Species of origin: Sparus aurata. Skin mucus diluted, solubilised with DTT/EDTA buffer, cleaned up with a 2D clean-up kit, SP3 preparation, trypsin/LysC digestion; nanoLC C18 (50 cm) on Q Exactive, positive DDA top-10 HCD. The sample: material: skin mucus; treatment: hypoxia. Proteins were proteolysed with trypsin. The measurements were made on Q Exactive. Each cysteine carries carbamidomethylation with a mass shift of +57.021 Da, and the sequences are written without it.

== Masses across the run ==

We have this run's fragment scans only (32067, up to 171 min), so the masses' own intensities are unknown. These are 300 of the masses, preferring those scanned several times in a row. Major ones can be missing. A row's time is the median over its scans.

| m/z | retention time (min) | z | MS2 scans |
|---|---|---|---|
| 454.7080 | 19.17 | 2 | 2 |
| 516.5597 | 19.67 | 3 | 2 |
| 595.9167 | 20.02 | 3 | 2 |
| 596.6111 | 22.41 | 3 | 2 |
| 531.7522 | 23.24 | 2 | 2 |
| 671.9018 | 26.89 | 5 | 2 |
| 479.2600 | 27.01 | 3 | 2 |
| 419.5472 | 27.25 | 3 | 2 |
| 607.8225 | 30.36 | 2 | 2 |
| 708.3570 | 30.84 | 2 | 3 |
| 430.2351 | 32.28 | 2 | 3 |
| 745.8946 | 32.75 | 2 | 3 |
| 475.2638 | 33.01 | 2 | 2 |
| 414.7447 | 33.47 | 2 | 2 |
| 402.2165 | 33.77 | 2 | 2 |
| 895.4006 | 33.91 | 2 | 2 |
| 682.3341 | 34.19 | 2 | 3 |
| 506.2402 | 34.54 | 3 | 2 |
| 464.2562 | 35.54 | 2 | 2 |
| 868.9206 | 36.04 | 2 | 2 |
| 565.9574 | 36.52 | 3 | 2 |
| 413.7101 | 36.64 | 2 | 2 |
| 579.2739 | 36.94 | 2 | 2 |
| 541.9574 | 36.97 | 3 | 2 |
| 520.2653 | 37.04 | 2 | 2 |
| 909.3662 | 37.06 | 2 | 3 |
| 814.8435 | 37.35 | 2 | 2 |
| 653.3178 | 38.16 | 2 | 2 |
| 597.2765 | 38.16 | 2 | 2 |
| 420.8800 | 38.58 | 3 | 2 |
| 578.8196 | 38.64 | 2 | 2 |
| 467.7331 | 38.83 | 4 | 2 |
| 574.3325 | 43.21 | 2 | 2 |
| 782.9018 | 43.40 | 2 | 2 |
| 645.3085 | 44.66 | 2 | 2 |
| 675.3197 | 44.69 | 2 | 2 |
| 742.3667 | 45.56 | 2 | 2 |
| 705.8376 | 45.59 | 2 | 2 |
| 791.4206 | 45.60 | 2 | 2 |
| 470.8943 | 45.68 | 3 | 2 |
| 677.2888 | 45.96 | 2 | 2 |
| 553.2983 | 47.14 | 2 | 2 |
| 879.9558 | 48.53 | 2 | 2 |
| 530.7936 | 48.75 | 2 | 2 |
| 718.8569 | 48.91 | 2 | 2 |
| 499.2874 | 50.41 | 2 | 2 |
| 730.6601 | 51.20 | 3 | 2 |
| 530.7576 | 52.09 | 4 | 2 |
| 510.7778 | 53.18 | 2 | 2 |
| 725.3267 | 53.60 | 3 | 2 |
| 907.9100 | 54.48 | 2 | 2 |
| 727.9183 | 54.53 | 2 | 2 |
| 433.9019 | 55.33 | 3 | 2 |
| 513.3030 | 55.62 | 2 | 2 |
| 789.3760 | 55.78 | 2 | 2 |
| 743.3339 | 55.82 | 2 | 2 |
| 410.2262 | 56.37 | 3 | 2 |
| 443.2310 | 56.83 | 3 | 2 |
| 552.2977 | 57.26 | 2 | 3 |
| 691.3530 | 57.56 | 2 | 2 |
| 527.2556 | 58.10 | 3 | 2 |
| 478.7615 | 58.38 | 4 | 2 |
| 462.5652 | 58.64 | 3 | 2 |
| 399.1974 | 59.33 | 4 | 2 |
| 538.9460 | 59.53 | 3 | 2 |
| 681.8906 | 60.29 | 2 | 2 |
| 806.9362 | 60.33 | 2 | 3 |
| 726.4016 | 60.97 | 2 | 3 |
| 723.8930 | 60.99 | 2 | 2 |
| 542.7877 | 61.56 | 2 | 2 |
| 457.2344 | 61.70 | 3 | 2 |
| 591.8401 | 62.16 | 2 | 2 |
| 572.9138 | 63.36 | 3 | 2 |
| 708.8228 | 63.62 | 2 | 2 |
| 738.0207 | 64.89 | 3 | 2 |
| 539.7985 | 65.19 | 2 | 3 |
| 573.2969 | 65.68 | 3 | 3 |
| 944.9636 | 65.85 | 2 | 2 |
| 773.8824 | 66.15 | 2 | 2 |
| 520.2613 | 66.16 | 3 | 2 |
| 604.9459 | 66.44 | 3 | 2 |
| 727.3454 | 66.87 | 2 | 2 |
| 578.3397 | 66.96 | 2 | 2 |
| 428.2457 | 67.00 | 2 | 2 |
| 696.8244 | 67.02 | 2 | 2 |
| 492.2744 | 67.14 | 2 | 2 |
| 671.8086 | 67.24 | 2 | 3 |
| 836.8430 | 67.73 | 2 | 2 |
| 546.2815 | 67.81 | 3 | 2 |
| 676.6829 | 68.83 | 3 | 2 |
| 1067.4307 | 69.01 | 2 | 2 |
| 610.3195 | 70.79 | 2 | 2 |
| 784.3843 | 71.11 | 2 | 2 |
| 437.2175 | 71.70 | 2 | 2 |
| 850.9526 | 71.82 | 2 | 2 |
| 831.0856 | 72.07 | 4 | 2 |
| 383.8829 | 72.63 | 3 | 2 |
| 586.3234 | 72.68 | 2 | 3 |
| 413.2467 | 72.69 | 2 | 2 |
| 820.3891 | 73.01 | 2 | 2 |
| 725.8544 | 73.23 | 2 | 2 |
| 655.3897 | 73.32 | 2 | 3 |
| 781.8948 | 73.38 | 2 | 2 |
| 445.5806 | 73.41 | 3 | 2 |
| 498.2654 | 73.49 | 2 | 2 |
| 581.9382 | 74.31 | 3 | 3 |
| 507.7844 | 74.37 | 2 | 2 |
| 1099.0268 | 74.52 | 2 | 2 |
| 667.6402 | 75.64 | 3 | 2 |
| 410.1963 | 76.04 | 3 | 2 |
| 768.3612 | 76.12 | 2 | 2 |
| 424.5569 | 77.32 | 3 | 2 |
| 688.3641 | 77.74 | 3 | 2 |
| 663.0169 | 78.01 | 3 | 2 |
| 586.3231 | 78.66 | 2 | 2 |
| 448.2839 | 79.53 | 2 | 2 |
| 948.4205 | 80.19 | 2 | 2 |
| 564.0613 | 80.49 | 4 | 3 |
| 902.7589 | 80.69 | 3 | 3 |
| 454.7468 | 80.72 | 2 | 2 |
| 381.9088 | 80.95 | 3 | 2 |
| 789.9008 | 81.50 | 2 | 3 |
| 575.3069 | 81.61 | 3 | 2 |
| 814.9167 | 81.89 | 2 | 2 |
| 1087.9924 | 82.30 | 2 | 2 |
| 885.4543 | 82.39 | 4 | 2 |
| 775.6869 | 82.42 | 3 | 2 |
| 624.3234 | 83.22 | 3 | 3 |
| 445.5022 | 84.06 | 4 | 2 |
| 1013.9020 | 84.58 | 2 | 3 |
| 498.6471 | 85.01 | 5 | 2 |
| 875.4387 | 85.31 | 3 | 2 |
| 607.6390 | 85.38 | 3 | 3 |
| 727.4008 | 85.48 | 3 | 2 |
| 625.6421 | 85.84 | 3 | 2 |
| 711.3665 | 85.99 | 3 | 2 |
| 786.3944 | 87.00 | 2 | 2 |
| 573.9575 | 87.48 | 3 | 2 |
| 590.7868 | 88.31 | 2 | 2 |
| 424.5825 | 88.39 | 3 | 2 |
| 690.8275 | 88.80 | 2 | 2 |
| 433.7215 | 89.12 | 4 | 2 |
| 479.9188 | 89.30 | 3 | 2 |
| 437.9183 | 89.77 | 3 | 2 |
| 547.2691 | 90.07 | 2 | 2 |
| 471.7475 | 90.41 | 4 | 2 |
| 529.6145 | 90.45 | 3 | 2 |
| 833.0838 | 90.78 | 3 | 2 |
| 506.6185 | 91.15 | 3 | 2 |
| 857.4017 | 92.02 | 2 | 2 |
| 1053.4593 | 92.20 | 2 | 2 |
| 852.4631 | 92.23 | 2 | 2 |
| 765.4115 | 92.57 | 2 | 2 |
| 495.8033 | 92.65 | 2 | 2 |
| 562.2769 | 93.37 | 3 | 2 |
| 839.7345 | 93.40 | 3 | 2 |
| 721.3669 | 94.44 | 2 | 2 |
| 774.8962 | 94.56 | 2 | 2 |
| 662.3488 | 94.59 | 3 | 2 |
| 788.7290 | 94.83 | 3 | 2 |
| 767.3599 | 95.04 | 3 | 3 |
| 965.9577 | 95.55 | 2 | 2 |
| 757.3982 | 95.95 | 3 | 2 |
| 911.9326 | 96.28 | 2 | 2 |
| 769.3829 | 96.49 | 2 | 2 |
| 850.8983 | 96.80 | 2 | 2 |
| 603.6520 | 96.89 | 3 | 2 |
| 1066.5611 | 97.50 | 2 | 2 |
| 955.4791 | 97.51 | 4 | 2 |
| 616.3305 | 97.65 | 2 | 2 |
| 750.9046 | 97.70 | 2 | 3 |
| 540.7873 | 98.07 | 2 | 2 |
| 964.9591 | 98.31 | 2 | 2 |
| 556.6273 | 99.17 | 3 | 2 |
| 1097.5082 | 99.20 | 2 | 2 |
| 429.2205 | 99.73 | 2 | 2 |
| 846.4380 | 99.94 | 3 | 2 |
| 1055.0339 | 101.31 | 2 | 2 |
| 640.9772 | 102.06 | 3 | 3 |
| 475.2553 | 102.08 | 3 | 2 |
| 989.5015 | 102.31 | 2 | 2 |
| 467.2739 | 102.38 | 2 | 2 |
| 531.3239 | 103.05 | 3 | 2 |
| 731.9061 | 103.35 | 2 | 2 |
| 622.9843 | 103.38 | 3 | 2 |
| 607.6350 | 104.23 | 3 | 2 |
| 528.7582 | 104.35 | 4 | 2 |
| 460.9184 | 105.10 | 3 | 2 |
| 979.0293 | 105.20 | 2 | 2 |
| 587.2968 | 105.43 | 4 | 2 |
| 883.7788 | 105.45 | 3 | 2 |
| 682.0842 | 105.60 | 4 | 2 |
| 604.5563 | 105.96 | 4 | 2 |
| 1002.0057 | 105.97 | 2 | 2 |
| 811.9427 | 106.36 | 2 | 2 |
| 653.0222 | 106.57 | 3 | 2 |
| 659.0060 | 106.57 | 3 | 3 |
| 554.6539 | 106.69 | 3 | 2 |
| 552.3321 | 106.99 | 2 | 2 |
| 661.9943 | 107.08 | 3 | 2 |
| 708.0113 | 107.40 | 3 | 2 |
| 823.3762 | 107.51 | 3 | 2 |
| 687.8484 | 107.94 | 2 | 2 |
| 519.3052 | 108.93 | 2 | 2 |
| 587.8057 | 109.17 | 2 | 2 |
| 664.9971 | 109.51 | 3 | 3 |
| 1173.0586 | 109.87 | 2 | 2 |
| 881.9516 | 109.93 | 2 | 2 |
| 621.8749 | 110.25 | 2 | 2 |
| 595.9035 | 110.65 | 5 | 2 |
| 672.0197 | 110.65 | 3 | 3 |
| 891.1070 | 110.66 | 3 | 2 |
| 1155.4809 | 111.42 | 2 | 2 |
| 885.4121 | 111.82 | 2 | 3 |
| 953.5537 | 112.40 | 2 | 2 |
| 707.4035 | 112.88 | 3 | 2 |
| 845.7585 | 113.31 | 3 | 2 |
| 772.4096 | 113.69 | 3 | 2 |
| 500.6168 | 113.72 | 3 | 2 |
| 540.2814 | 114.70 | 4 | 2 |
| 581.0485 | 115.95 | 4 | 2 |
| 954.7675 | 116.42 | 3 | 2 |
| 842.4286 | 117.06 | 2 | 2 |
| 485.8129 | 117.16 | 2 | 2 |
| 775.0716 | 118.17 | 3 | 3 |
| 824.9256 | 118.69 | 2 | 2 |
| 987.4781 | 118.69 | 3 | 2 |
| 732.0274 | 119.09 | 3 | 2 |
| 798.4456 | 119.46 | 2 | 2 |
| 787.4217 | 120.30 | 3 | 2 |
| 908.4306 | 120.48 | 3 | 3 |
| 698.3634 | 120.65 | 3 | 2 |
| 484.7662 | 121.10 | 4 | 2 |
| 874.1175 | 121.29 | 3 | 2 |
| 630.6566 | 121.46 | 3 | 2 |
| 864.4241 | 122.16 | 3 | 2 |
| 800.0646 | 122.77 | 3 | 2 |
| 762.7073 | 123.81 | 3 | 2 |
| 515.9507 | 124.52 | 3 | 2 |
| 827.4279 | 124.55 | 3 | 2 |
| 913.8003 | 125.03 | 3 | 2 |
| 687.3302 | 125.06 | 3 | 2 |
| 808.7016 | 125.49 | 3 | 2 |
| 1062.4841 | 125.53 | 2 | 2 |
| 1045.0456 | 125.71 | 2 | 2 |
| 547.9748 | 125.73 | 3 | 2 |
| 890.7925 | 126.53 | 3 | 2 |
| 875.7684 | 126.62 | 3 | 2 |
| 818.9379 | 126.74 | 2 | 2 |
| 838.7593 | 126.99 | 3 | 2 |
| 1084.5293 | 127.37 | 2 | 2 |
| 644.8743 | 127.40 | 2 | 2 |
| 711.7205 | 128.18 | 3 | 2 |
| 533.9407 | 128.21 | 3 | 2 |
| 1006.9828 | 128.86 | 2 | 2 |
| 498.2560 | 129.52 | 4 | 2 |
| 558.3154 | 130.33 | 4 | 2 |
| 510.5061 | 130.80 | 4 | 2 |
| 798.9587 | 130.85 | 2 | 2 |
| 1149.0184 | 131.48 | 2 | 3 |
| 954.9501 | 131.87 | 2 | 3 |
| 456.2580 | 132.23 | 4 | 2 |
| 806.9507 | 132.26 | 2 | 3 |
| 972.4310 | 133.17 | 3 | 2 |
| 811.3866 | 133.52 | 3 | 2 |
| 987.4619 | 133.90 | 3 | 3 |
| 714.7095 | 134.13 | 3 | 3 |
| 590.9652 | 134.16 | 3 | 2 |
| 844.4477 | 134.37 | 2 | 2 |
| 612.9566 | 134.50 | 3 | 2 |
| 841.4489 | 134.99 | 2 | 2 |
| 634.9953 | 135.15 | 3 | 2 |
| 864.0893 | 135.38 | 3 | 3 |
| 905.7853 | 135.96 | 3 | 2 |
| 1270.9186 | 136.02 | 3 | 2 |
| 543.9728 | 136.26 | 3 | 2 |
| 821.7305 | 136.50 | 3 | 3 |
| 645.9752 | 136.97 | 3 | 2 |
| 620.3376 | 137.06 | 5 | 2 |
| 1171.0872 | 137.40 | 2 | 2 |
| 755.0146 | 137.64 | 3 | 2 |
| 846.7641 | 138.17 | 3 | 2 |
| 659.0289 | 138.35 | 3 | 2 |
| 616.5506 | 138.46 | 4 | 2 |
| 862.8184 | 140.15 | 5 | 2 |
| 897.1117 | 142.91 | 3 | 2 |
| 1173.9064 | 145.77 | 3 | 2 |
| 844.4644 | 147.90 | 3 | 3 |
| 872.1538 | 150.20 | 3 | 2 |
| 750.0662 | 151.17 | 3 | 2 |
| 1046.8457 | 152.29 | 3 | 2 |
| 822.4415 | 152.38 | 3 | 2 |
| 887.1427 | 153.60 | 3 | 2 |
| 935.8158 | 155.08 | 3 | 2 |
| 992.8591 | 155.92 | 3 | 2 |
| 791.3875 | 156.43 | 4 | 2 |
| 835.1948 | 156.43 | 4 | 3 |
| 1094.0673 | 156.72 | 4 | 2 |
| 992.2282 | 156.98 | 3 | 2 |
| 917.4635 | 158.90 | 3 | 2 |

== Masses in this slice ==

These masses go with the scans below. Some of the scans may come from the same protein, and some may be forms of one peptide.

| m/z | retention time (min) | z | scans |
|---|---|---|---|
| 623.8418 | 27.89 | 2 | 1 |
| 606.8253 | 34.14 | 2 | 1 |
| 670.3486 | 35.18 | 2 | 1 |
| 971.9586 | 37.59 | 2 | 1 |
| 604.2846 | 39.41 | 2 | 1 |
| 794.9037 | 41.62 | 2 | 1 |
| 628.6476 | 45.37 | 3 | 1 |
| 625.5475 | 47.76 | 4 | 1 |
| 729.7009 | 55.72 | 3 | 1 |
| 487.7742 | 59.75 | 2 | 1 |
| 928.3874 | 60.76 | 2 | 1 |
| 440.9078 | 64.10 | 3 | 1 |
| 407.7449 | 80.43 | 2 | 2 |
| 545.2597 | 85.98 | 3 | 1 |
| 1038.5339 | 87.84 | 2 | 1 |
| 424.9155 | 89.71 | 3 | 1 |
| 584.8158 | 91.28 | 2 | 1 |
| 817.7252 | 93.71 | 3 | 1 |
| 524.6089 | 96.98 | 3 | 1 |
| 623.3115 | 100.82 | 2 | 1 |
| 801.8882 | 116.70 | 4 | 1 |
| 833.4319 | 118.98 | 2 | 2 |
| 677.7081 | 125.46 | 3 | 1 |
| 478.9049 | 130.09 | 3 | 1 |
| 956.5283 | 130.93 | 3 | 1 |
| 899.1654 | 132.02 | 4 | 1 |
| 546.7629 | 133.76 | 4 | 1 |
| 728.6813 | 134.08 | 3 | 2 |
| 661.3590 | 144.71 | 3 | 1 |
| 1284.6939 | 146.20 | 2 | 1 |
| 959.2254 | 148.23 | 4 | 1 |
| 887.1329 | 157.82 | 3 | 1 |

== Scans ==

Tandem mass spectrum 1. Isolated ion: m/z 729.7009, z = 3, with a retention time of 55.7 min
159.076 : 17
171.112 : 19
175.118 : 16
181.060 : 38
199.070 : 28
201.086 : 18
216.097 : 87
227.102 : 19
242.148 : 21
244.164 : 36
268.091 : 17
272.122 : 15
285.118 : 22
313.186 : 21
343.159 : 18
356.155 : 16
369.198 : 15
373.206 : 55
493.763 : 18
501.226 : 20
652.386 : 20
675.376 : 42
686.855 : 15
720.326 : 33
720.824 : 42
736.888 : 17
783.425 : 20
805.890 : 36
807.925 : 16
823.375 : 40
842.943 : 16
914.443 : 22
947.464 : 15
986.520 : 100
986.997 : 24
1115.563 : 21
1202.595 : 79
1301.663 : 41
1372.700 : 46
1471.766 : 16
Possible peptides: {"SQSAEAAAVAVSEPVDSRDVAK": "probable, 90%"}
Peak identities: 159.076 SA internal; 171.112 AV internal; 199.070 b2-NH3+; 201.086 AE internal; 216.097 b2+; 227.102 EP internal; 242.148 AAV internal; 272.122 AEA internal; 285.118 b3-H2O+; 313.186 AAAV internal; 343.159 AEAA internal; 356.155 b4-H2O+; 493.763 y9++; 675.376 y6+; 686.855 y13++; 842.943 y17++; 986.520 y9+; 1115.563 y10+; 1202.595 y11+; 1301.663 y12+; 1372.700 y13+; 1471.766 y14+

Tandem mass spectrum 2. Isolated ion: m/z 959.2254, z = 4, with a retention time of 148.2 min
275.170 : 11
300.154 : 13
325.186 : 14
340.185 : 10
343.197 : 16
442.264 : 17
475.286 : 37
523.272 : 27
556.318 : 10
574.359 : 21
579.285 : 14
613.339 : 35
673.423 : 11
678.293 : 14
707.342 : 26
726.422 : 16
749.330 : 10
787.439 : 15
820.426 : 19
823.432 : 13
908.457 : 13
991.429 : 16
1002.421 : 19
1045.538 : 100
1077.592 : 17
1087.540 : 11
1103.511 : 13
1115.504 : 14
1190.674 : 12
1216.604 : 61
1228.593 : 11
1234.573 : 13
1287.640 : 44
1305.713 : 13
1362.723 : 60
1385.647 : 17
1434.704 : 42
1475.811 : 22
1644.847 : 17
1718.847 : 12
Possible peptides: {"SMMQSLAQNPELASQVLMNNPLFAGNPQLQEQFR as its M+2 isotope": "favoured, 80%"}
Peak identities: 325.186 NPL internal; 340.185 PEL internal; 523.272 y8++; 579.285 y4+; 678.293 b6+; 707.342 y5+; 749.330 b7+; 820.426 y6+; 991.429 b9+; 1045.538 y8+; 1216.604 y10+; 1287.640 y11+; 1434.704 y12+; 1644.847 y14+

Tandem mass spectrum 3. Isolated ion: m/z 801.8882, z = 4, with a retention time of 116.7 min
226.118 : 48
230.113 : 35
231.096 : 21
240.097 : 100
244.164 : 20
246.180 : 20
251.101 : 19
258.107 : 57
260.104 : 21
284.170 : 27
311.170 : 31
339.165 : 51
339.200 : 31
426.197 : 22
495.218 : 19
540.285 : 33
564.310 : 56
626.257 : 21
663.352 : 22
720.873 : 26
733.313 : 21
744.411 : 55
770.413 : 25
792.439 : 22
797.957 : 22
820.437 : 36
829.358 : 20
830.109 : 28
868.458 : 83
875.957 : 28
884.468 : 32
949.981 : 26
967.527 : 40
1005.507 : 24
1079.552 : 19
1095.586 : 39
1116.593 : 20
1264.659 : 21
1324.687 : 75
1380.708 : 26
Possible peptides: {"EQVSSMASQTEQMQTTITQQVSQIQQHK": "probable, 90%"}
Peak identities: 230.113 a2+; 231.096 TE internal; 240.097 b2-H2O+; 258.107 b2+; 260.104 QM internal; 284.170 y2+; 339.165 b3-H2O+; 426.197 b4-H2O+; 540.285 y4+; 733.313 b7+; 820.437 y14++; 868.458 y7+; 875.957 y15-NH3++; 884.468 y15++; 949.981 y16++; 967.527 y8+; 1005.507 y17-NH3++; 1095.586 y9+; 1324.687 y11+

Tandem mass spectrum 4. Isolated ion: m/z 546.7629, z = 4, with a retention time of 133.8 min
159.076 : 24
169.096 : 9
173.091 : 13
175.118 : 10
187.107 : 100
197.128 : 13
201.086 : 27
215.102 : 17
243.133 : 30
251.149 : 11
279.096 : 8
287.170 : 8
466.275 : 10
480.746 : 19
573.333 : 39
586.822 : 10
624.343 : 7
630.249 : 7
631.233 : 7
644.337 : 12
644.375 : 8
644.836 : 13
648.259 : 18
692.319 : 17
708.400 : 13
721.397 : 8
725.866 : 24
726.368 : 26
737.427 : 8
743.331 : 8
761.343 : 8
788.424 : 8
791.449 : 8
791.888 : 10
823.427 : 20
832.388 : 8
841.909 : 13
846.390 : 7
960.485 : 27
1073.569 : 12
Possible peptides: {"DVSAETMYDVLHDIEYRK": "secure, 99%"}
Peak identities: 159.076 SA internal; 173.091 AE-CO internal; 187.107 a2+; 201.086 AE internal; 215.102 b2+; 243.133 IE internal; 251.149 LH internal; 279.096 YD internal; 466.275 y3+; 480.746 y7++; 586.822 y9++; 644.337 y10++; 644.836 y10++ isotope; 708.400 y5+; 725.866 y11++; 726.368 y11++ isotope; 823.427 y6+; 841.909 y13++; 960.485 y7+; 1073.569 y8+

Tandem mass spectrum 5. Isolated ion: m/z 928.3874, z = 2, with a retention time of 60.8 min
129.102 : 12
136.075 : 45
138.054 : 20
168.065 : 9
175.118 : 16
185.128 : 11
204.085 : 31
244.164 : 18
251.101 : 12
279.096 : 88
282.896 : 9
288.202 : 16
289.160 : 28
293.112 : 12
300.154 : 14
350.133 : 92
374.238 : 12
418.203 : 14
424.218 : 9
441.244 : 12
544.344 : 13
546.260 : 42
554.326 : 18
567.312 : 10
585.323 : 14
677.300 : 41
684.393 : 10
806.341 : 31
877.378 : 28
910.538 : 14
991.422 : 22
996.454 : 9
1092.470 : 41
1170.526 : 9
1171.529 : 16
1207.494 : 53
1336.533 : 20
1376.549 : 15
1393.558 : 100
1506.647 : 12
Possible peptides: {"YDALGEDTNAEMGAENR": "secure, 99%"}
Peak identities: 136.075 imm Y; 175.118 y1+; 185.128 AL internal; 251.101 a2+; 279.096 b2+; 289.160 y2+; 300.154 DAL internal; 350.133 b3+; 418.203 y3+; 546.260 y5+; 677.300 y6+; 806.341 y7+; 877.378 y8+; 991.422 y9+; 1092.470 y10+; 1207.494 y11+; 1336.533 y12+; 1393.558 y13+; 1506.647 y14+

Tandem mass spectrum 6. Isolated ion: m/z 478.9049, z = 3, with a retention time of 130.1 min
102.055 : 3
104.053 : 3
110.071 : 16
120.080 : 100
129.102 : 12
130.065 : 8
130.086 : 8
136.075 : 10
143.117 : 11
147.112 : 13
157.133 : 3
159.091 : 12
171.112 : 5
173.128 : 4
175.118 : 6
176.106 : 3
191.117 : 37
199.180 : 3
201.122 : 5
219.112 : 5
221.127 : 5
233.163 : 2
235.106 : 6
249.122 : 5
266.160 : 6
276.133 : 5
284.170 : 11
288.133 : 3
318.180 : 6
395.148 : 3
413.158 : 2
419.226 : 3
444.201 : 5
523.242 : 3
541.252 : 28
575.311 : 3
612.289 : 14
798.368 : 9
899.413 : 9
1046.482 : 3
Possible peptides: {"AFGLFTWAPCHK": "secure, 99%"}
Peak identities: 110.071 imm H; 120.080 imm F; 129.102 y1-H2O+; 130.086 y1-NH3+; 143.117 GL-CO internal; 147.112 y1+; 159.091 imm W; 171.112 GL internal; 191.117 a2+; 219.112 b2+; 221.127 FT-CO internal; 249.122 FT internal; 266.160 y2-H2O+; 276.133 b3+; 284.170 y2+; 288.133 TW internal; 318.180 FGL internal; 395.148 PCH internal; 419.226 GLFT internal; 444.201 y3+; 523.242 y4-H2O+; 541.252 y4+; 612.289 y5+; 798.368 y6+; 899.413 y7+; 1046.482 y8+

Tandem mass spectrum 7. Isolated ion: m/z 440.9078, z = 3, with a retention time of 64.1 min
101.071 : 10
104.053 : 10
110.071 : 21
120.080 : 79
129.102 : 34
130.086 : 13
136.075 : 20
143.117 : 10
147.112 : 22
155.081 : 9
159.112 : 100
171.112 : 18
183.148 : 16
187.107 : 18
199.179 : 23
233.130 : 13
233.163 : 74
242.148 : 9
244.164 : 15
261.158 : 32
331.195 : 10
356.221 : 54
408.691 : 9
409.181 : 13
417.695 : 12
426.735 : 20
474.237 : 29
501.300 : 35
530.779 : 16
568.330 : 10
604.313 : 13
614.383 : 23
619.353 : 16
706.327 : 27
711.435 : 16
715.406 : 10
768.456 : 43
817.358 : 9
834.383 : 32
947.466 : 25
Possible peptides: {"IFILQACRGDK": "secure, 99%"}
Peak identities: 101.071 imm Q; 120.080 imm F; 129.102 y1-H2O+; 130.086 y1-NH3+; 147.112 y1+; 233.163 a2+; 242.148 LQ internal; 261.158 b2+; 408.691 y7-H2O++; 409.181 y7-NH3++; 417.695 y7++; 474.237 y8++; 530.779 y9++; 604.313 y10++; 706.327 y6+; 817.358 y7-NH3+; 834.383 y7+; 947.466 y8+

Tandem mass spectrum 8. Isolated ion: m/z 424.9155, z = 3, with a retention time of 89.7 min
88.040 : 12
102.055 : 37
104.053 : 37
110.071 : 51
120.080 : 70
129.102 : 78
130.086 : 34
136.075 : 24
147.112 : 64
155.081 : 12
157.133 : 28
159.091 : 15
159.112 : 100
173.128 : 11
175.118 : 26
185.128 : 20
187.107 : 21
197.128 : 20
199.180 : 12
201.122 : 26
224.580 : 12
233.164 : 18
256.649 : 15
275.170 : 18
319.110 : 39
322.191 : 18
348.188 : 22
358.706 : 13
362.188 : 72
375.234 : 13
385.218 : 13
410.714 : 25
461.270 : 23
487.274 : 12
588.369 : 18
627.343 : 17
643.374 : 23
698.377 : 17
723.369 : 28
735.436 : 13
Possible peptides: {"SVLASVHLFTAK": "probable, 85%"}
Peak identities: 110.071 imm H; 120.080 imm F; 129.102 y1-H2O+; 130.086 y1-NH3+; 147.112 y1+; 159.112 a2+; 187.107 b2+; 201.122 y2-NH3+; 358.706 y6++; 487.274 y9++
Further peaks fit a co-eluting peptide: LRDLEALLNSK (3+), giving 348.188 y3+; 385.218 b3+; 461.270 y4+; 627.343 b5+

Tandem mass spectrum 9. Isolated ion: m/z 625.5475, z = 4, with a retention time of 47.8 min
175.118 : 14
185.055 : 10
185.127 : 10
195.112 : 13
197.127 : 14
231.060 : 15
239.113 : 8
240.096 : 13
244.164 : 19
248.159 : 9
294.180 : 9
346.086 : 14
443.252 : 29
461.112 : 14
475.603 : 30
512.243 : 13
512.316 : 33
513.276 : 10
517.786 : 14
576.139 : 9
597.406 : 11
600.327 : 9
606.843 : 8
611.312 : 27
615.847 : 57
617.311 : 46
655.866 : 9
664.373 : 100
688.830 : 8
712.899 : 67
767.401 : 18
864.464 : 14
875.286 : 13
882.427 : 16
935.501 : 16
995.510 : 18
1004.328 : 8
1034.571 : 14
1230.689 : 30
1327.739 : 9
Possible peptides: {"AIDDDDDDEAPPPVVAPRPEHTK": "secure, 99%"}
Peak identities: 185.127 b2+; 195.112 PP internal; 197.127 PV internal; 231.060 DD internal; 239.113 HT internal; 248.159 y2+; 294.180 PPV internal; 346.086 DDD internal; 443.252 y12+++; 461.112 DDDD internal; 475.603 y13+++; 517.786 y9++; 606.843 y11-H2O++; 611.312 y5+; 615.847 y11++; 617.311 PRPEH internal; 655.866 y12-NH3++; 664.373 y12++; 712.899 y13++; 864.464 y7+; 875.286 b8+; 935.501 y8+; 1004.328 b9+; 1034.571 y9+; 1230.689 y11+; 1327.739 y12+

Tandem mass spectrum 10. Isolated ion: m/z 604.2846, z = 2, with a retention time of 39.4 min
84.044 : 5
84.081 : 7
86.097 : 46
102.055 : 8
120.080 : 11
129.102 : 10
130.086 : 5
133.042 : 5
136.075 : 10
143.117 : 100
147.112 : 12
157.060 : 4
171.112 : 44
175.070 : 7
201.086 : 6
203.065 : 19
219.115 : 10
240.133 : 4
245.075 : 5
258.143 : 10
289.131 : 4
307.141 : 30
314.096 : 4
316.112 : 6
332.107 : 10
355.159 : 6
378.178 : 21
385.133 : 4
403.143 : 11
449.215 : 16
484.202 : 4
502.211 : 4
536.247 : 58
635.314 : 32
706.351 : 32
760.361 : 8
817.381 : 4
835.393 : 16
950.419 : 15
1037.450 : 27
Possible peptides: {"GLSDEAVSAACK": "secure, 99%"}
Peak identities: 84.044 imm E-H2O; 84.081 imm K-NH3; 86.097 imm L/I; 102.055 imm E; 129.102 y1-H2O+; 130.086 y1-NH3+; 133.042 imm C(cam); 143.117 a2+; 147.112 y1+; 171.112 b2+; 175.070 SD-CO internal; 201.086 EA internal; 203.065 SD internal; 240.133 b3-H2O+; 245.075 DE internal; 258.143 b3+; 289.131 y2-H2O+; 307.141 y2+; 314.096 SDE-H2O internal; 316.112 DEA internal; 332.107 SDE internal; 355.159 b4-H2O+; 378.178 y3+; 403.143 SDEA internal; 449.215 y4+; 484.202 b5-H2O+; 502.211 b5+; 536.247 y5+; 635.314 y6+; 706.351 y7+; 817.381 y8-H2O+; 835.393 y8+; 950.419 y9+; 1037.450 y10+

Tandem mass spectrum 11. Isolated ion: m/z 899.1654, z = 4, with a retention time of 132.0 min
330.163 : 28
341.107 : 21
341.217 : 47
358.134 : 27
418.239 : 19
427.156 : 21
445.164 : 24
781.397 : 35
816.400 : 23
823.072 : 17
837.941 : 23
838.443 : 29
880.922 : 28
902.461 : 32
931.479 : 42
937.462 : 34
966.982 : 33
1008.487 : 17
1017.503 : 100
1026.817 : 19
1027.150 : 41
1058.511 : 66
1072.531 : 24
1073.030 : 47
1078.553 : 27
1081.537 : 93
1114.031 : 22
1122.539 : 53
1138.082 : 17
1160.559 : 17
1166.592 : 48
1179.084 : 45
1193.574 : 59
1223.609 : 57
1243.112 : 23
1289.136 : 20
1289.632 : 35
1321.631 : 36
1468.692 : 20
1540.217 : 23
Possible peptides: {"DNQSQGDGSQMNGLQTEELTQLREEMEELRK": "probable, 90%"}
Peak identities: 341.107 b3-NH3+; 358.134 b3+; 427.156 b4-H2O+; 445.164 b4+; 781.397 y12++; 837.941 y13++; 838.443 y13++ isotope; 902.461 y14++; 966.982 y15++; 1008.487 y16-H2O++; 1017.503 y16++; 1072.531 y17-H2O++; 1073.030 y17-NH3++; 1081.537 y17++; 1138.082 y18++; 1166.592 y19++; 1223.609 y20++; 1289.136 y21++; 1289.632 y21++ isotope

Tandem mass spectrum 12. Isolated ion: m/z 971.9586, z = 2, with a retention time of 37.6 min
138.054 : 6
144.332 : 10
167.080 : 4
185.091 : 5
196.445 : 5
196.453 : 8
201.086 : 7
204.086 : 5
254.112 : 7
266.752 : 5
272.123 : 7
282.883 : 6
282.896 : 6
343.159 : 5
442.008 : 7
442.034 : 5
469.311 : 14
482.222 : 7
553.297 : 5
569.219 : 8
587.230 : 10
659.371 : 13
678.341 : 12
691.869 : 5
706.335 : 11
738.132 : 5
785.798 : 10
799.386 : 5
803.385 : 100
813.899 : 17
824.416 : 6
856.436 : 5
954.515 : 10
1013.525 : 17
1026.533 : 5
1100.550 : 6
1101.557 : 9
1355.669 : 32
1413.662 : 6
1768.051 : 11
Possible peptides: {"EAVTEEEEAVEEEPPKK": "probable, 90%"}
Peak identities: 201.086 b2+; 469.311 y4+; 856.436 y7+; 1026.533 y9+; 1413.662 y12+
Further peaks fit a co-eluting peptide: EGEPSSPGTSPLPPSSNSSK (2+), giving 587.230 b6+; 706.335 y7+; 803.385 y8+; 1013.525 y10+; 1100.550 y11+; 1355.669 y14+

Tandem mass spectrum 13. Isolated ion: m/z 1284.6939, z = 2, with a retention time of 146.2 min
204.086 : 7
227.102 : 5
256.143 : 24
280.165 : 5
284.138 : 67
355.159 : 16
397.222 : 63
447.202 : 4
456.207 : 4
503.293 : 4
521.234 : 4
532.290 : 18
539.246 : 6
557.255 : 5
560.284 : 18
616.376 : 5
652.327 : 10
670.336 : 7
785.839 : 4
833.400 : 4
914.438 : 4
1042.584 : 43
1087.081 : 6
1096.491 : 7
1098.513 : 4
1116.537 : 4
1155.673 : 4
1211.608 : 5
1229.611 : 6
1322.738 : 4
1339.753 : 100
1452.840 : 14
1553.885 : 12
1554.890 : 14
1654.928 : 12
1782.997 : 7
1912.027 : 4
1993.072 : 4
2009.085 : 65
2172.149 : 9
Possible peptides: {"PWLYPEQTTLPSIPLSELSIQR": "secure, 99%"}
Peak identities: 227.102 PE internal; 256.143 a2+; 284.138 b2+; 355.159 PEQ internal; 397.222 b3+; 456.207 PEQT internal; 503.293 y4+; 532.290 a4+; 557.255 PEQTT internal; 560.284 b4+; 616.376 y5+; 670.336 PEQTTL internal; 914.438 b7+; 1042.584 y9+; 1098.513 b9-H2O+; 1116.537 b9+; 1155.673 y10+; 1211.608 b10-H2O+; 1229.611 b10+; 1322.738 y12-NH3+; 1339.753 y12+; 1452.840 y13+; 1553.885 y14+; 1554.890 y14+ isotope; 1654.928 y15+; 1782.997 y16+; 1912.027 y17+; 2009.085 y18+; 2172.149 y19+

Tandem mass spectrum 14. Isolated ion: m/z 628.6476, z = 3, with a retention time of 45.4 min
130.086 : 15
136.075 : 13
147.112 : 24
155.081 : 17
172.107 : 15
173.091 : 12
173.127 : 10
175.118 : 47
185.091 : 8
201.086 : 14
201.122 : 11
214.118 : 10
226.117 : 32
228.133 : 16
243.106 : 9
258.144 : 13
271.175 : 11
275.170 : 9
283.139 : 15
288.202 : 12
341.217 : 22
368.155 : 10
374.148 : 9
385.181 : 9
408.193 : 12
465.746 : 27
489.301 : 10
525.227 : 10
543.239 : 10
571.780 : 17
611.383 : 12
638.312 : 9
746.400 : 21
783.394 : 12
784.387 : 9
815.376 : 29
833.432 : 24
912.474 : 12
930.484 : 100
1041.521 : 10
Possible peptides: {"GVMGGQAAGPQPSGAETIQK": "probable, 90%"}
Peak identities: 130.086 y1-NH3+; 147.112 y1+; 226.117 AGP internal; 243.106 GGQ internal; 258.144 y2-NH3+; 275.170 y2+; 283.139 GPQ internal; 374.148 MGGQ internal; 465.746 y9++; 489.301 y4+; 543.239 PSGAET internal; 746.400 y7+; 833.432 y8+; 912.474 y9-H2O+; 930.484 y9+; 1041.521 y10-NH3+

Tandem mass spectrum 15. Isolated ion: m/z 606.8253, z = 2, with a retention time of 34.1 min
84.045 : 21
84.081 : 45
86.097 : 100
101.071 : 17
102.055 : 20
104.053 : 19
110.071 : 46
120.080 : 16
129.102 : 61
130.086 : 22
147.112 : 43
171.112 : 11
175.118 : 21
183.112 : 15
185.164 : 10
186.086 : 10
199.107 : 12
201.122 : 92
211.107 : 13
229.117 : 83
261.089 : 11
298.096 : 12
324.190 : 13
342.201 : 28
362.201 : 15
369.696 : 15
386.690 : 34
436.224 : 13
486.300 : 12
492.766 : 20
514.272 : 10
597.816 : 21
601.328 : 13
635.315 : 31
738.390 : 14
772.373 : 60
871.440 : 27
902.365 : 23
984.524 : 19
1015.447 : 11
Possible peptides: {"EVLVHCLSQK": "secure, 99%"}
Peak identities: 84.045 imm E-H2O; 84.081 imm K-NH3; 86.097 imm L/I; 101.071 imm Q; 102.055 a1+; 110.071 imm H; 129.102 y1-H2O+; 130.086 y1-NH3+; 147.112 y1+; 201.122 a2+; 211.107 b2-H2O+; 229.117 b2+; 298.096 HC internal; 324.190 b3-H2O+; 342.201 b3+; 362.201 y3+; 386.690 y6++; 436.224 y7++; 492.766 y8++; 597.816 p-H2O++; 635.315 y5+; 772.373 y6+; 871.440 y7+; 984.524 y8+

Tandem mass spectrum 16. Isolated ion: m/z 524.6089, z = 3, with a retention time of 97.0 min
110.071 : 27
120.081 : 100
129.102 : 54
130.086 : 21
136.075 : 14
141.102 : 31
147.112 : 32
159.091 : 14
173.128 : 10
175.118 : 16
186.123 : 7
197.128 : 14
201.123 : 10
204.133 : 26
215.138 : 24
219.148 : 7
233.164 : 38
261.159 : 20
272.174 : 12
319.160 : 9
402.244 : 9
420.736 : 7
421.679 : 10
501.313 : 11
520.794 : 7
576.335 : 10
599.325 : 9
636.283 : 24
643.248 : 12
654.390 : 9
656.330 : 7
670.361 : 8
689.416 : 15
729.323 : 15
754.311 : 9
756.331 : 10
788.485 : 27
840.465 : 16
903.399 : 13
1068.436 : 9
Possible peptides: {"EISAMSLGLAHSLSR": "probable, 90%"}
Peak identities: 110.071 imm H; 175.118 y1+; 215.138 a2+; 420.736 y8++; 520.794 y10++; 599.325 y5+; 670.361 y6+; 840.465 y8+

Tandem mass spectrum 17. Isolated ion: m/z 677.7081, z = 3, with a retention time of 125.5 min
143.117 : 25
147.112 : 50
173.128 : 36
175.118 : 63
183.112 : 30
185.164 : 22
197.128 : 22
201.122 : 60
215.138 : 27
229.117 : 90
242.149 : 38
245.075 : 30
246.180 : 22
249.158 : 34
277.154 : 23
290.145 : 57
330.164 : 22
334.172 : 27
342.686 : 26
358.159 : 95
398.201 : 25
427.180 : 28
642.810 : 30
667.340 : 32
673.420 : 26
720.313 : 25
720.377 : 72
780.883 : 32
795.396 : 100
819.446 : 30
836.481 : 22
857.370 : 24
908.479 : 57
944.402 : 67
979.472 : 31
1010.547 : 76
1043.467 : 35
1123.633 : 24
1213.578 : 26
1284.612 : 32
Possible peptides: {"IPAEQQQLLSSYQSLVVK": "secure, 99%"}
Peak identities: 147.112 y1+; 173.128 y3++; 246.180 y2+; 667.340 b6+; 673.420 y6+; 795.396 b7+; 836.481 y7+; 908.479 b8+; 1010.547 y9+; 1123.633 y10+
Further peaks fit a co-eluting peptide: LDEIYIAGLVSHSDLDDR (3+), giving 175.118 y1+; 229.117 b2+; 290.145 y2+; 358.159 b3+; 720.313 y6+; 857.370 y7+; 944.402 y8+; 1043.467 y9+; 1213.578 y11+; 1284.612 y12+

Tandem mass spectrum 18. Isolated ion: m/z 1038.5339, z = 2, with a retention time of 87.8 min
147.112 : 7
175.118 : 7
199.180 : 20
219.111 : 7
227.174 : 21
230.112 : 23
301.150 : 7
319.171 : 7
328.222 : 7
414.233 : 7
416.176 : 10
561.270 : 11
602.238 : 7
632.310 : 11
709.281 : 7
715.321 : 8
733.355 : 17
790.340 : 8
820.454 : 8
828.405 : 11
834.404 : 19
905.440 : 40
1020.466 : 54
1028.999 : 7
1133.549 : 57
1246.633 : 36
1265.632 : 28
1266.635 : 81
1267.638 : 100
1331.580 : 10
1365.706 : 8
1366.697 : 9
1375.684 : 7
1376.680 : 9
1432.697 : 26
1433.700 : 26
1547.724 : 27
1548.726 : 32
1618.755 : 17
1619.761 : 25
Possible peptides: {"LLTQADGEIIDATTANQGSR as its M+2 isotope": "secure, 99%"}
Peak identities: 175.118 y1+; 199.180 a2+; 227.174 b2+; 230.112 TQ internal; 301.150 TQA internal; 319.171 y3+; 328.222 b3+; 414.233 LTQA internal; 416.176 TQAD internal; 561.270 y5+; 632.310 y6+; 733.355 y7+; 828.405 b8+; 834.404 y8+; 905.440 y9+; 1020.466 y10+; 1028.999 p-NH3++; 1133.549 y11+; 1246.633 y12+; 1375.684 y13+; 1376.680 y13+ isotope; 1432.697 y14+; 1433.700 y14+ isotope; 1547.724 y15+; 1548.726 y15+ isotope; 1618.755 y16+; 1619.761 y16+ isotope

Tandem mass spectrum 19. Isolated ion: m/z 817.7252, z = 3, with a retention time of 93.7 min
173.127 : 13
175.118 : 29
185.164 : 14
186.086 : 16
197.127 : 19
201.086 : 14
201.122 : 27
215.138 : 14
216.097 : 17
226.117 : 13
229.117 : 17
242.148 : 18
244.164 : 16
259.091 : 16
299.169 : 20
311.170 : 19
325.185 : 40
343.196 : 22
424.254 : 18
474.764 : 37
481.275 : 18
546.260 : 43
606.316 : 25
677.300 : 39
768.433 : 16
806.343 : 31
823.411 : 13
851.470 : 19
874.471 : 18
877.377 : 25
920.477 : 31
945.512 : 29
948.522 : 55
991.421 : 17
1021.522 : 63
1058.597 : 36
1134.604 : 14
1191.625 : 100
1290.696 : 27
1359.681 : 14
Relative to scan 5, the neutral mass is about 595.39 Da heavier. Shared peaks include that scan's y1+, y5+, y6+, y7+, y8+ and y9+. Moved by the same mass: that scan's b2+ to 874.471 (b8+ here), b3+ to 945.512 (b9+ here).
Possible peptides: {"AALAIRYDALGEDTNAEMGAENR": "probable, 90%"}
Peak identities: 175.118 y1+; 242.148 ALG internal; 546.260 y5+; 677.300 y6+; 806.343 y7+; 823.411 b16++; 874.471 b8+; 877.377 y8+; 945.512 b9+; 991.421 y9+; 1058.597 b10+; 1359.681 b13+

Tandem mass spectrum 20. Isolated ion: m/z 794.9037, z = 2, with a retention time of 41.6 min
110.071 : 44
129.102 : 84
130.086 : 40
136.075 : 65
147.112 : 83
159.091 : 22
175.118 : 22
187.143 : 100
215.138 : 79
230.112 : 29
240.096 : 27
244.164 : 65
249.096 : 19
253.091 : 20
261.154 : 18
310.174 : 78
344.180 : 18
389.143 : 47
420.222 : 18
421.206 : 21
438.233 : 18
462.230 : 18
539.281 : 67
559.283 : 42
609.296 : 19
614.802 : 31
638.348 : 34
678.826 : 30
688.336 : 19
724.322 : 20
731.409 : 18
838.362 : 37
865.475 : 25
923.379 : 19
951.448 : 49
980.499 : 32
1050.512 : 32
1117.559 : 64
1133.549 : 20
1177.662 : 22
Possible peptides: {"TLEQHDNIVTQYK": "secure, 99%"}
Peak identities: 110.071 imm H; 129.102 y1-H2O+; 130.086 y1-NH3+; 136.075 imm Y; 147.112 y1+; 187.143 a2+; 215.138 b2+; 230.112 TQ internal; 253.091 HD internal; 310.174 y2+; 344.180 b3+; 420.222 y3-H2O+; 421.206 y3-NH3+; 438.233 y3+; 539.281 y4+; 559.283 y9++; 609.296 b5+; 614.802 y10-NH3++; 638.348 y5+; 678.826 y11-H2O++; 724.322 b6+; 838.362 b7+; 865.475 y7+; 951.448 b8+; 980.499 y8+; 1050.512 b9+; 1117.559 y9+; 1133.549 b10-H2O+

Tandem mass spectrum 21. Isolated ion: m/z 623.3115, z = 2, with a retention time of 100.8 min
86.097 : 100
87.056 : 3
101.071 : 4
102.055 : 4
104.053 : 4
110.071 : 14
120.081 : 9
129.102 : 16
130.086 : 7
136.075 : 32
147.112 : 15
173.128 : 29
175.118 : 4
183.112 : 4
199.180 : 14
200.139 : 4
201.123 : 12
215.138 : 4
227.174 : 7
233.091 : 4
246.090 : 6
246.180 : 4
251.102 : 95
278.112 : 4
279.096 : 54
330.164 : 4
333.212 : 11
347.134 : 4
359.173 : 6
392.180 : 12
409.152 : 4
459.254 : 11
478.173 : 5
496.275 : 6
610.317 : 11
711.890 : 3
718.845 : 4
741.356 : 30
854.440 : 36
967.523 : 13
Possible peptides: {"DYIIMNYSVK": "secure, 99%"}
Peak identities: 86.097 imm L/I; 87.056 imm N; 104.053 imm M; 129.102 y1-H2O+; 130.086 y1-NH3+; 136.075 imm Y; 147.112 y1+; 199.180 II-CO internal; 227.174 II internal; 246.090 MN internal; 246.180 y2+; 251.102 a2+; 278.112 NY internal; 279.096 b2+; 333.212 y3+; 359.173 IMN internal; 392.180 b3+; 409.152 MNY internal; 496.275 y4+; 610.317 y5+; 741.356 y6+; 854.440 y7+; 967.523 y8+

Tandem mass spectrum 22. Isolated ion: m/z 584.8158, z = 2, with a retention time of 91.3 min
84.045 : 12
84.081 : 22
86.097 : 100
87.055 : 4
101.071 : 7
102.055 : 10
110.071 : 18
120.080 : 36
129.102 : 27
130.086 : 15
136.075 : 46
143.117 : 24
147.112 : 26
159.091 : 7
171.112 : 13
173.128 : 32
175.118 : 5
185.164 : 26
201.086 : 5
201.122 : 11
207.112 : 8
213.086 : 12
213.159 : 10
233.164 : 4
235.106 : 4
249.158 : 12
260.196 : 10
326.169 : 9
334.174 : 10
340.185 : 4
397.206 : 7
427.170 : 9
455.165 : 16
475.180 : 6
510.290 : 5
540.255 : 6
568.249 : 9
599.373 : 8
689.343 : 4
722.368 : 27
Possible peptides: {"AVYIPDIYSK": "secure, 99%"}
Peak identities: 84.081 imm K-NH3; 86.097 imm L/I; 129.102 y1-H2O+; 130.086 y1-NH3+; 136.075 imm Y; 143.117 a2+; 147.112 y1+; 171.112 b2+; 213.086 PD internal; 326.169 IPD internal; 334.174 b3+; 397.206 y3+; 510.290 y4+; 722.368 y6+

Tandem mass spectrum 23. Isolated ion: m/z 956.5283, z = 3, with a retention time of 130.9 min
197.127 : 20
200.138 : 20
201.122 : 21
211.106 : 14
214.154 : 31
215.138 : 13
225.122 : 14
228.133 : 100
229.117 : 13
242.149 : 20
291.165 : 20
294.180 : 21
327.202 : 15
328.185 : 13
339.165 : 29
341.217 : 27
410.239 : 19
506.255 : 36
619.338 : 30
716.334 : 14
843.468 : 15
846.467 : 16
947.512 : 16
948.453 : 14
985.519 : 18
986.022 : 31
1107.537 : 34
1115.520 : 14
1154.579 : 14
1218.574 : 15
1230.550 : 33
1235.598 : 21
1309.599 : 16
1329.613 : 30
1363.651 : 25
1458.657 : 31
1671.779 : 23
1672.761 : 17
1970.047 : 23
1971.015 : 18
Possible peptides: {"VQLATSLGKPPVSLLQQCTNILSQGSK": "probable, 90%"}
Peak identities: 197.127 PV internal; 200.138 a2+; 201.122 SL internal; 211.106 b2-NH3+; 214.154 QL-CO internal; 228.133 b2+; 242.149 QL internal; 291.165 y3+; 294.180 PPV internal; 341.217 b3+; 506.255 y5+; 619.338 y6+; 846.467 y8+; 947.512 y9+; 985.519 y18++; 986.022 y18++ isotope; 1107.537 y10+; 1218.574 y11-NH3+; 1235.598 y11+; 1363.651 y12+

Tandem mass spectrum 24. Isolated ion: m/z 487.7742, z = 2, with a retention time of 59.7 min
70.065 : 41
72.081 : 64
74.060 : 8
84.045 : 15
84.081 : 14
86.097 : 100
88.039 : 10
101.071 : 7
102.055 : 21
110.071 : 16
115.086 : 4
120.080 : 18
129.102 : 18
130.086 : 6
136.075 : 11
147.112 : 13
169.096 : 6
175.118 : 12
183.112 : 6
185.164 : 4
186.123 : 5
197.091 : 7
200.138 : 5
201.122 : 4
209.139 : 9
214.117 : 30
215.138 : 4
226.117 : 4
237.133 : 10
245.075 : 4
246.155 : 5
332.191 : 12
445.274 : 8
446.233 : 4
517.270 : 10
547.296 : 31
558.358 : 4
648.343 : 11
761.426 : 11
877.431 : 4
Possible peptides: {"VNLTPQFR": "secure, 99%"}
Peak identities: 70.065 imm P; 72.081 imm V; 74.060 imm T; 84.045 imm Q-NH3; 86.097 imm L/I; 101.071 imm Q; 120.080 imm F; 175.118 y1+; 186.123 a2+; 197.091 b2-NH3+; 214.117 b2+; 215.138 LT internal; 226.117 PQ internal; 547.296 y4+; 648.343 y5+; 761.426 y6+

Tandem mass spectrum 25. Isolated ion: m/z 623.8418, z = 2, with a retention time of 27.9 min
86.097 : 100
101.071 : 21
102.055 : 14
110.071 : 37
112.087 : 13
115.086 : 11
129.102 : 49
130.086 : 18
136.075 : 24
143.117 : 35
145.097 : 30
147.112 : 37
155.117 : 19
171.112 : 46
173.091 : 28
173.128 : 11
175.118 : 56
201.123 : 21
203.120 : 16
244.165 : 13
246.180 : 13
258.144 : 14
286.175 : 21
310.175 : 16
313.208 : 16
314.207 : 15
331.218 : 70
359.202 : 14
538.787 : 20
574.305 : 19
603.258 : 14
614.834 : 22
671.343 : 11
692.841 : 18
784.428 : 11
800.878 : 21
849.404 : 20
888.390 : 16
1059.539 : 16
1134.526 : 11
Possible peptides: {"VASSTLLEDRR": "secure, 99%"}
Peak identities: 86.097 imm L/I; 102.055 imm E; 112.087 imm R-NH3; 143.117 a2+; 171.112 b2+; 175.118 y1+; 258.144 b3+; 313.208 y2-H2O+; 331.218 y2+; 538.787 y9++; 574.305 y10++; 614.834 p-H2O++; 671.343 y5-NH3+; 784.428 y6-NH3+; 1059.539 y9-NH3+

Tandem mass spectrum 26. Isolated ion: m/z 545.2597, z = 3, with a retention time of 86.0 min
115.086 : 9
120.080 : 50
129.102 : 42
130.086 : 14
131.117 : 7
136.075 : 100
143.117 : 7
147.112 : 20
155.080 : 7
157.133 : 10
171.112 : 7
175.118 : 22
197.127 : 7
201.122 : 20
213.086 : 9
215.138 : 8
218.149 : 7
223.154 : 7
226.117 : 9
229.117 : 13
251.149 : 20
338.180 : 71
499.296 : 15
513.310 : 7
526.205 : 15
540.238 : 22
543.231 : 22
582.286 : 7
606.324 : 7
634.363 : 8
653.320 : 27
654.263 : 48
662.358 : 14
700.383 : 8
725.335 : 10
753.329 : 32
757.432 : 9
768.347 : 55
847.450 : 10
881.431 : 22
Possible peptides: {"HLCDQVIDISDYR": "secure, 99%"}
Peak identities: 136.075 imm Y; 175.118 y1+; 201.122 IS internal; 223.154 a2+; 229.117 ID internal; 251.149 b2+; 338.180 y2+; 526.205 b4+; 540.238 y4+; 653.320 y5+; 654.263 b5+; 725.335 a6+; 753.329 b6+; 768.347 y6+; 881.431 y7+

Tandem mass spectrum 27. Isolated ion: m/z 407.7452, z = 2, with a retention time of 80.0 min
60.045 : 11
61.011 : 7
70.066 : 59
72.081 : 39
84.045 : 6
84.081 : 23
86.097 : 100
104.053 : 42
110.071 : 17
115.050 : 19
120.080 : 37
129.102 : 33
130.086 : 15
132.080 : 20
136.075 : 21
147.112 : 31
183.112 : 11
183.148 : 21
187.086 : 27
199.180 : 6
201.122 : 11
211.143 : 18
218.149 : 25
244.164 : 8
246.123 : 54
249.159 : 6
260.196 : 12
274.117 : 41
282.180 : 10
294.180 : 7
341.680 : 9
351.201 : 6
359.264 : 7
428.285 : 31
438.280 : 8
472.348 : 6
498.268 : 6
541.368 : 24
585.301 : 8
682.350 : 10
Possible peptides: {"SWLPIAK": "probable, 95%"}
Peak identities: 60.045 a1+; 70.066 imm P; 84.081 imm K-NH3; 86.097 imm L/I; 129.102 y1-H2O+; 130.086 y1-NH3+; 147.112 y1+; 183.148 LP-CO internal; 201.122 y2-NH3+; 211.143 LP internal; 218.149 y2+; 246.123 a2+; 274.117 b2+; 282.180 PIA internal; 428.285 y4+; 541.368 y5+
Further peaks fit a co-eluting peptide: MPSFGFK (2+), giving 294.180 y2+; 351.201 y3+; 498.268 y4+; 585.301 y5+; 682.350 y6+

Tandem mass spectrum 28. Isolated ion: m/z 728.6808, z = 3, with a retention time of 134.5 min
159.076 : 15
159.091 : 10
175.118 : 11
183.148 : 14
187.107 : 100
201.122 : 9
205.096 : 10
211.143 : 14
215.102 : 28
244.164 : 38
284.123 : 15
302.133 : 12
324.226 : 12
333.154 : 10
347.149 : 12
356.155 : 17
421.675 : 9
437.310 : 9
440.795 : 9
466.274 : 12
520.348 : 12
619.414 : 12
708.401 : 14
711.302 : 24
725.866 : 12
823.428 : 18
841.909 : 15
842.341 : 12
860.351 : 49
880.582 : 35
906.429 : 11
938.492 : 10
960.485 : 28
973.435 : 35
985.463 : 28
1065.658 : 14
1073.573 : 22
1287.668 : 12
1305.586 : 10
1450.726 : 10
The same neutral mass as scan 4, in a different charge state. Shared peaks include that scan's b2+, y3+, y5+, y6+, y7+, y8+, y11++ and y13++.
Possible peptides: {"DVSAETMYDVLHDIEYRK": "secure, 99%"}
Peak identities: 159.076 SA internal; 187.107 a2+; 215.102 b2+; 284.123 b3-H2O+; 302.133 b3+; 466.274 y3+; 708.401 y5+; 725.866 y11++; 823.428 y6+; 841.909 y13++; 906.429 y14++; 960.485 y7+; 985.463 y16++; 1073.573 y8+; 1287.668 y10+; 1450.726 y11+
Further peaks fit a co-eluting peptide: HAGSSTSTMLFGQPLLITVPK (3+), giving 244.164 y2+; 860.351 b9+; 880.582 y8+; 973.435 b10+; 1065.658 y10+; 1305.586 b13+

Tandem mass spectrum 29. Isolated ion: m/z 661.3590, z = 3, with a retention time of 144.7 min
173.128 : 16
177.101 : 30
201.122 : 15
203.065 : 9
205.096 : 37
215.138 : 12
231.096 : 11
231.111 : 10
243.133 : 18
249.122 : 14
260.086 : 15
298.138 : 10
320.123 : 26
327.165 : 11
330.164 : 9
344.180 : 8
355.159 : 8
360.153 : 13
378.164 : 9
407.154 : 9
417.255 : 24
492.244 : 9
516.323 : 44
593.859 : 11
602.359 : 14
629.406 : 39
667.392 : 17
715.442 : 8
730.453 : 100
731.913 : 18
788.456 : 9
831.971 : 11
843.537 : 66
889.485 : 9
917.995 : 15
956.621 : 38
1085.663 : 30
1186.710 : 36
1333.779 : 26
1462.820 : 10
Possible peptides: {"FGDSLEFTELLTLVNRK": "secure, 99%"}
Peak identities: 173.128 SL-CO internal; 177.101 a2+; 201.122 SL internal; 203.065 DS internal; 205.096 b2+; 215.138 LT internal; 231.096 TE internal; 231.111 FT-H2O internal; 243.133 LE internal; 249.122 FT internal; 260.086 GDS internal; 320.123 b3+; 330.164 SLE internal; 344.180 TEL internal; 360.153 EFT-H2O internal; 378.164 EFT internal; 407.154 b4+; 417.255 y3+; 516.323 y4+; 593.859 y10++; 629.406 y5+; 667.392 y11++; 730.453 y6+; 731.913 y12++; 788.456 y13++; 831.971 y14++; 843.537 y7+; 889.485 y15++; 917.995 y16++; 956.621 y8+; 1085.663 y9+; 1186.710 y10+; 1333.779 y11+; 1462.820 y12+

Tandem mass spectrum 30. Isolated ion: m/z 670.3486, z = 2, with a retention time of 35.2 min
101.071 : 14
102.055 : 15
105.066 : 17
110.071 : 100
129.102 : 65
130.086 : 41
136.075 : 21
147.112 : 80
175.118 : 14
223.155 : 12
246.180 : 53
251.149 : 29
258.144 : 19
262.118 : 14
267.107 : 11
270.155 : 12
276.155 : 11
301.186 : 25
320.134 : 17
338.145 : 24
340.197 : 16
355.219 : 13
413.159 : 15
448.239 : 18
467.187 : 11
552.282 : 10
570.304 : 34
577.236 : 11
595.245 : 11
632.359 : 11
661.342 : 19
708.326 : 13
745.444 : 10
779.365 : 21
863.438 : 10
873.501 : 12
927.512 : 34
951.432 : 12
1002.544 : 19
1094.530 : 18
Possible peptides: {"EAHEQLAISDVK": "secure, 99%"}
Peak identities: 101.071 imm Q; 102.055 a1+; 110.071 imm H; 129.102 y1-H2O+; 130.086 y1-NH3+; 147.112 y1+; 246.180 y2+; 267.107 HE internal; 320.134 b3-H2O+; 338.145 b3+; 448.239 y4+; 467.187 b4+; 570.304 y10++; 577.236 b5-H2O+; 595.245 b5+; 632.359 y6+; 661.342 p-H2O++; 708.326 b6+; 745.444 y7+; 779.365 b7+; 873.501 y8+; 1002.544 y9+

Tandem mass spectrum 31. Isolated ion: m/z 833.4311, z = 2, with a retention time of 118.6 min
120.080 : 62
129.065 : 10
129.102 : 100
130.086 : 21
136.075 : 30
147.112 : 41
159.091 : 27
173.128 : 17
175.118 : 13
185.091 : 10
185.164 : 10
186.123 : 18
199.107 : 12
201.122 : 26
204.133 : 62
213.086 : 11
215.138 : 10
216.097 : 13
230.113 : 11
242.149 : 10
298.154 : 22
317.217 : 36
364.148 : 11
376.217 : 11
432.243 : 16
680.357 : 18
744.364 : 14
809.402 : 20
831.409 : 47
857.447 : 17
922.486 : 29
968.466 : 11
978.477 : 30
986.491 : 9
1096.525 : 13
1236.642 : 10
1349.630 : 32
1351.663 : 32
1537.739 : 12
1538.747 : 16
Possible peptides: {"KWDTNVIETFDIGK": "secure, 99%"}
Peak identities: 120.080 imm F; 129.102 y1-H2O+; 130.086 y1-NH3+; 147.112 y1+; 159.091 imm W; 186.123 y2-H2O+; 204.133 y2+; 216.097 TN internal; 298.154 b2-NH3+; 317.217 y3+; 364.148 TFD internal; 432.243 y4+; 680.357 y6+; 744.364 b6+; 809.402 y7+; 857.447 b7+; 922.486 y8+; 986.491 b8+; 1236.642 y11+; 1349.630 b11+; 1351.663 y12+; 1537.739 y13+; 1538.747 y13+ isotope

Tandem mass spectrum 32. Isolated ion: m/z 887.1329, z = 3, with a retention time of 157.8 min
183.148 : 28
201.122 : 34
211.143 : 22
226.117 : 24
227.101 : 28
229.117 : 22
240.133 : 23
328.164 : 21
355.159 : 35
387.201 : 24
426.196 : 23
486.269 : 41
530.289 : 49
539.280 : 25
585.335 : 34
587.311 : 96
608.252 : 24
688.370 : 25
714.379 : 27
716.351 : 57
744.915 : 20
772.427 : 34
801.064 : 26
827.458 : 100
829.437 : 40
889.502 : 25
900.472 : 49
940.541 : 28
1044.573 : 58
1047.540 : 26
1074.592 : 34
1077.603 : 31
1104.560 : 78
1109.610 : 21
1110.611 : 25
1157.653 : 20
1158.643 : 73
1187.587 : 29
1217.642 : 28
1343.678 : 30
Possible peptides: no peptide assigned

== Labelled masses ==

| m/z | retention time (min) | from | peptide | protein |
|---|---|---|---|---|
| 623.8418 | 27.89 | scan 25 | VASSTLLEDRR | USO1 |
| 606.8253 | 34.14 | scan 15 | EVLVHCLSQK | IFIH1 |
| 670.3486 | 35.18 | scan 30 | EAHEQLAISDVK | NOP58 |
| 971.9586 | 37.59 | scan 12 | EAVTEEEEAVEEEPPKK | NOP58 |
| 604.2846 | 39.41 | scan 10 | GLSDEAVSAACK | GLO1 |
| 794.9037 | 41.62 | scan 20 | TLEQHDNIVTQYK | USO1 |
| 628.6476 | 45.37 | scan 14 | GVMGGQAAGPQPSGAETIQK | USO1 |
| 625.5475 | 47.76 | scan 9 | AIDDDDDDEAPPPVVAPRPEHTK | pak2b |
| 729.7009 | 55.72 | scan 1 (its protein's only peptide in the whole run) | SQSAEAAAVAVSEPVDSRDVAK | hdac6 (rests on one peptide) |
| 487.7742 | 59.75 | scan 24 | VNLTPQFR | IFIH1 |
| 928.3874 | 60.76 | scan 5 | YDALGEDTNAEMGAENR | NOP58 |
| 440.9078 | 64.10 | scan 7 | IFILQACRGDK | CASP6 |
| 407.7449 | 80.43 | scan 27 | SWLPIAK | STARD10 |
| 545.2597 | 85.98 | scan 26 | HLCDQVIDISDYR | NOP58 |
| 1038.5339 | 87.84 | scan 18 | LLTQADGEIIDATTANQGSR as its M+2 isotope | IFIH1 |
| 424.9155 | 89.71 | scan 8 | SVLASVHLFTAK | VPS51 |
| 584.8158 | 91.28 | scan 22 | AVYIPDIYSK | UFL1 |
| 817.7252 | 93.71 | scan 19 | AALAIRYDALGEDTNAEMGAENR | NOP58 |
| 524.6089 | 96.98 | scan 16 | EISAMSLGLAHSLSR | NOP58 |
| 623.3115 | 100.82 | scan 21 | DYIIMNYSVK | STARD10 |
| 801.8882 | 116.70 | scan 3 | EQVSSMASQTEQMQTTITQQVSQIQQHK | USO1 |
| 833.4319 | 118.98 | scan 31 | KWDTNVIETFDIGK | STARD10 |
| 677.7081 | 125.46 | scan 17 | IPAEQQQLLSSYQSLVVK | UFL1 |
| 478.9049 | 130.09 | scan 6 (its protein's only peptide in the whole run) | AFGLFTWAPCHK | Alpha-2-macroglobulin domain-containing protein (A0A671UYU7) (rests on one peptide) |
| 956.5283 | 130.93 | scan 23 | VQLATSLGKPPVSLLQQCTNILSQGSK | USO1 |
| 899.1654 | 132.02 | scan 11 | DNQSQGDGSQMNGLQTEELTQLREEMEELRK | USO1 |
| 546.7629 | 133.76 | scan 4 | DVSAETMYDVLHDIEYRK | STARD10 |
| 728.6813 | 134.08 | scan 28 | DVSAETMYDVLHDIEYRK | STARD10 |
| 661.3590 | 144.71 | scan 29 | FGDSLEFTELLTLVNRK | CASP6 |
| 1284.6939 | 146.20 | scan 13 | PWLYPEQTTLPSIPLSELSIQR | STARD10 |
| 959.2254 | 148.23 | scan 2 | SMMQSLAQNPELASQVLMNNPLFAGNPQLQEQFR as its M+2 isotope (uncertain) | UBQLN4, if the peptide is right |
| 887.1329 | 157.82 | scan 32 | unlabelled | - |

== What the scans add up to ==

- Scans 3, 11, 14, 20, 23 and 25: 6 peptides of General vesicular transport factor p115 (USO1, A0A671WMY0). These scans cover residues 6-25, 30-40, 481-507, 664-676, 691-718 and 731-761 of its 967 residues.
- Scans 4, 13, 21, 27, 28 and 31: 5 peptides of START domain-containing protein 10 (STARD10, A0A671VT45). These scans cover residues 125-156, 184-200 and 284-305 of its 328 residues.
- Scans 5, 12, 16, 19, 26 and 30: 6 peptides of Nucleolar protein 58 (NOP58, A0A671Z2K8). These scans cover residues 83-94, 135-149, 257-269, 367-389 and 475-491 of its 539 residues.
- Scans 7 and 29: 2 peptides of Caspase-6 (CASP6, A0A671WSW7). These scans cover residues 181-191 and 260-276 of its 313 residues.
- Scans 15, 18 and 24: 3 peptides of RNA helicase (IFIH1, A0A671Y2L6). These scans cover residues 128-157 and 877-884 of its 979 residues.
- Scans 17 and 22: 2 peptides of E3 UFM1-protein ligase 1 (UFL1, A0A671U8X2). These scans cover residues 242-251 and 723-740 of its 797 residues.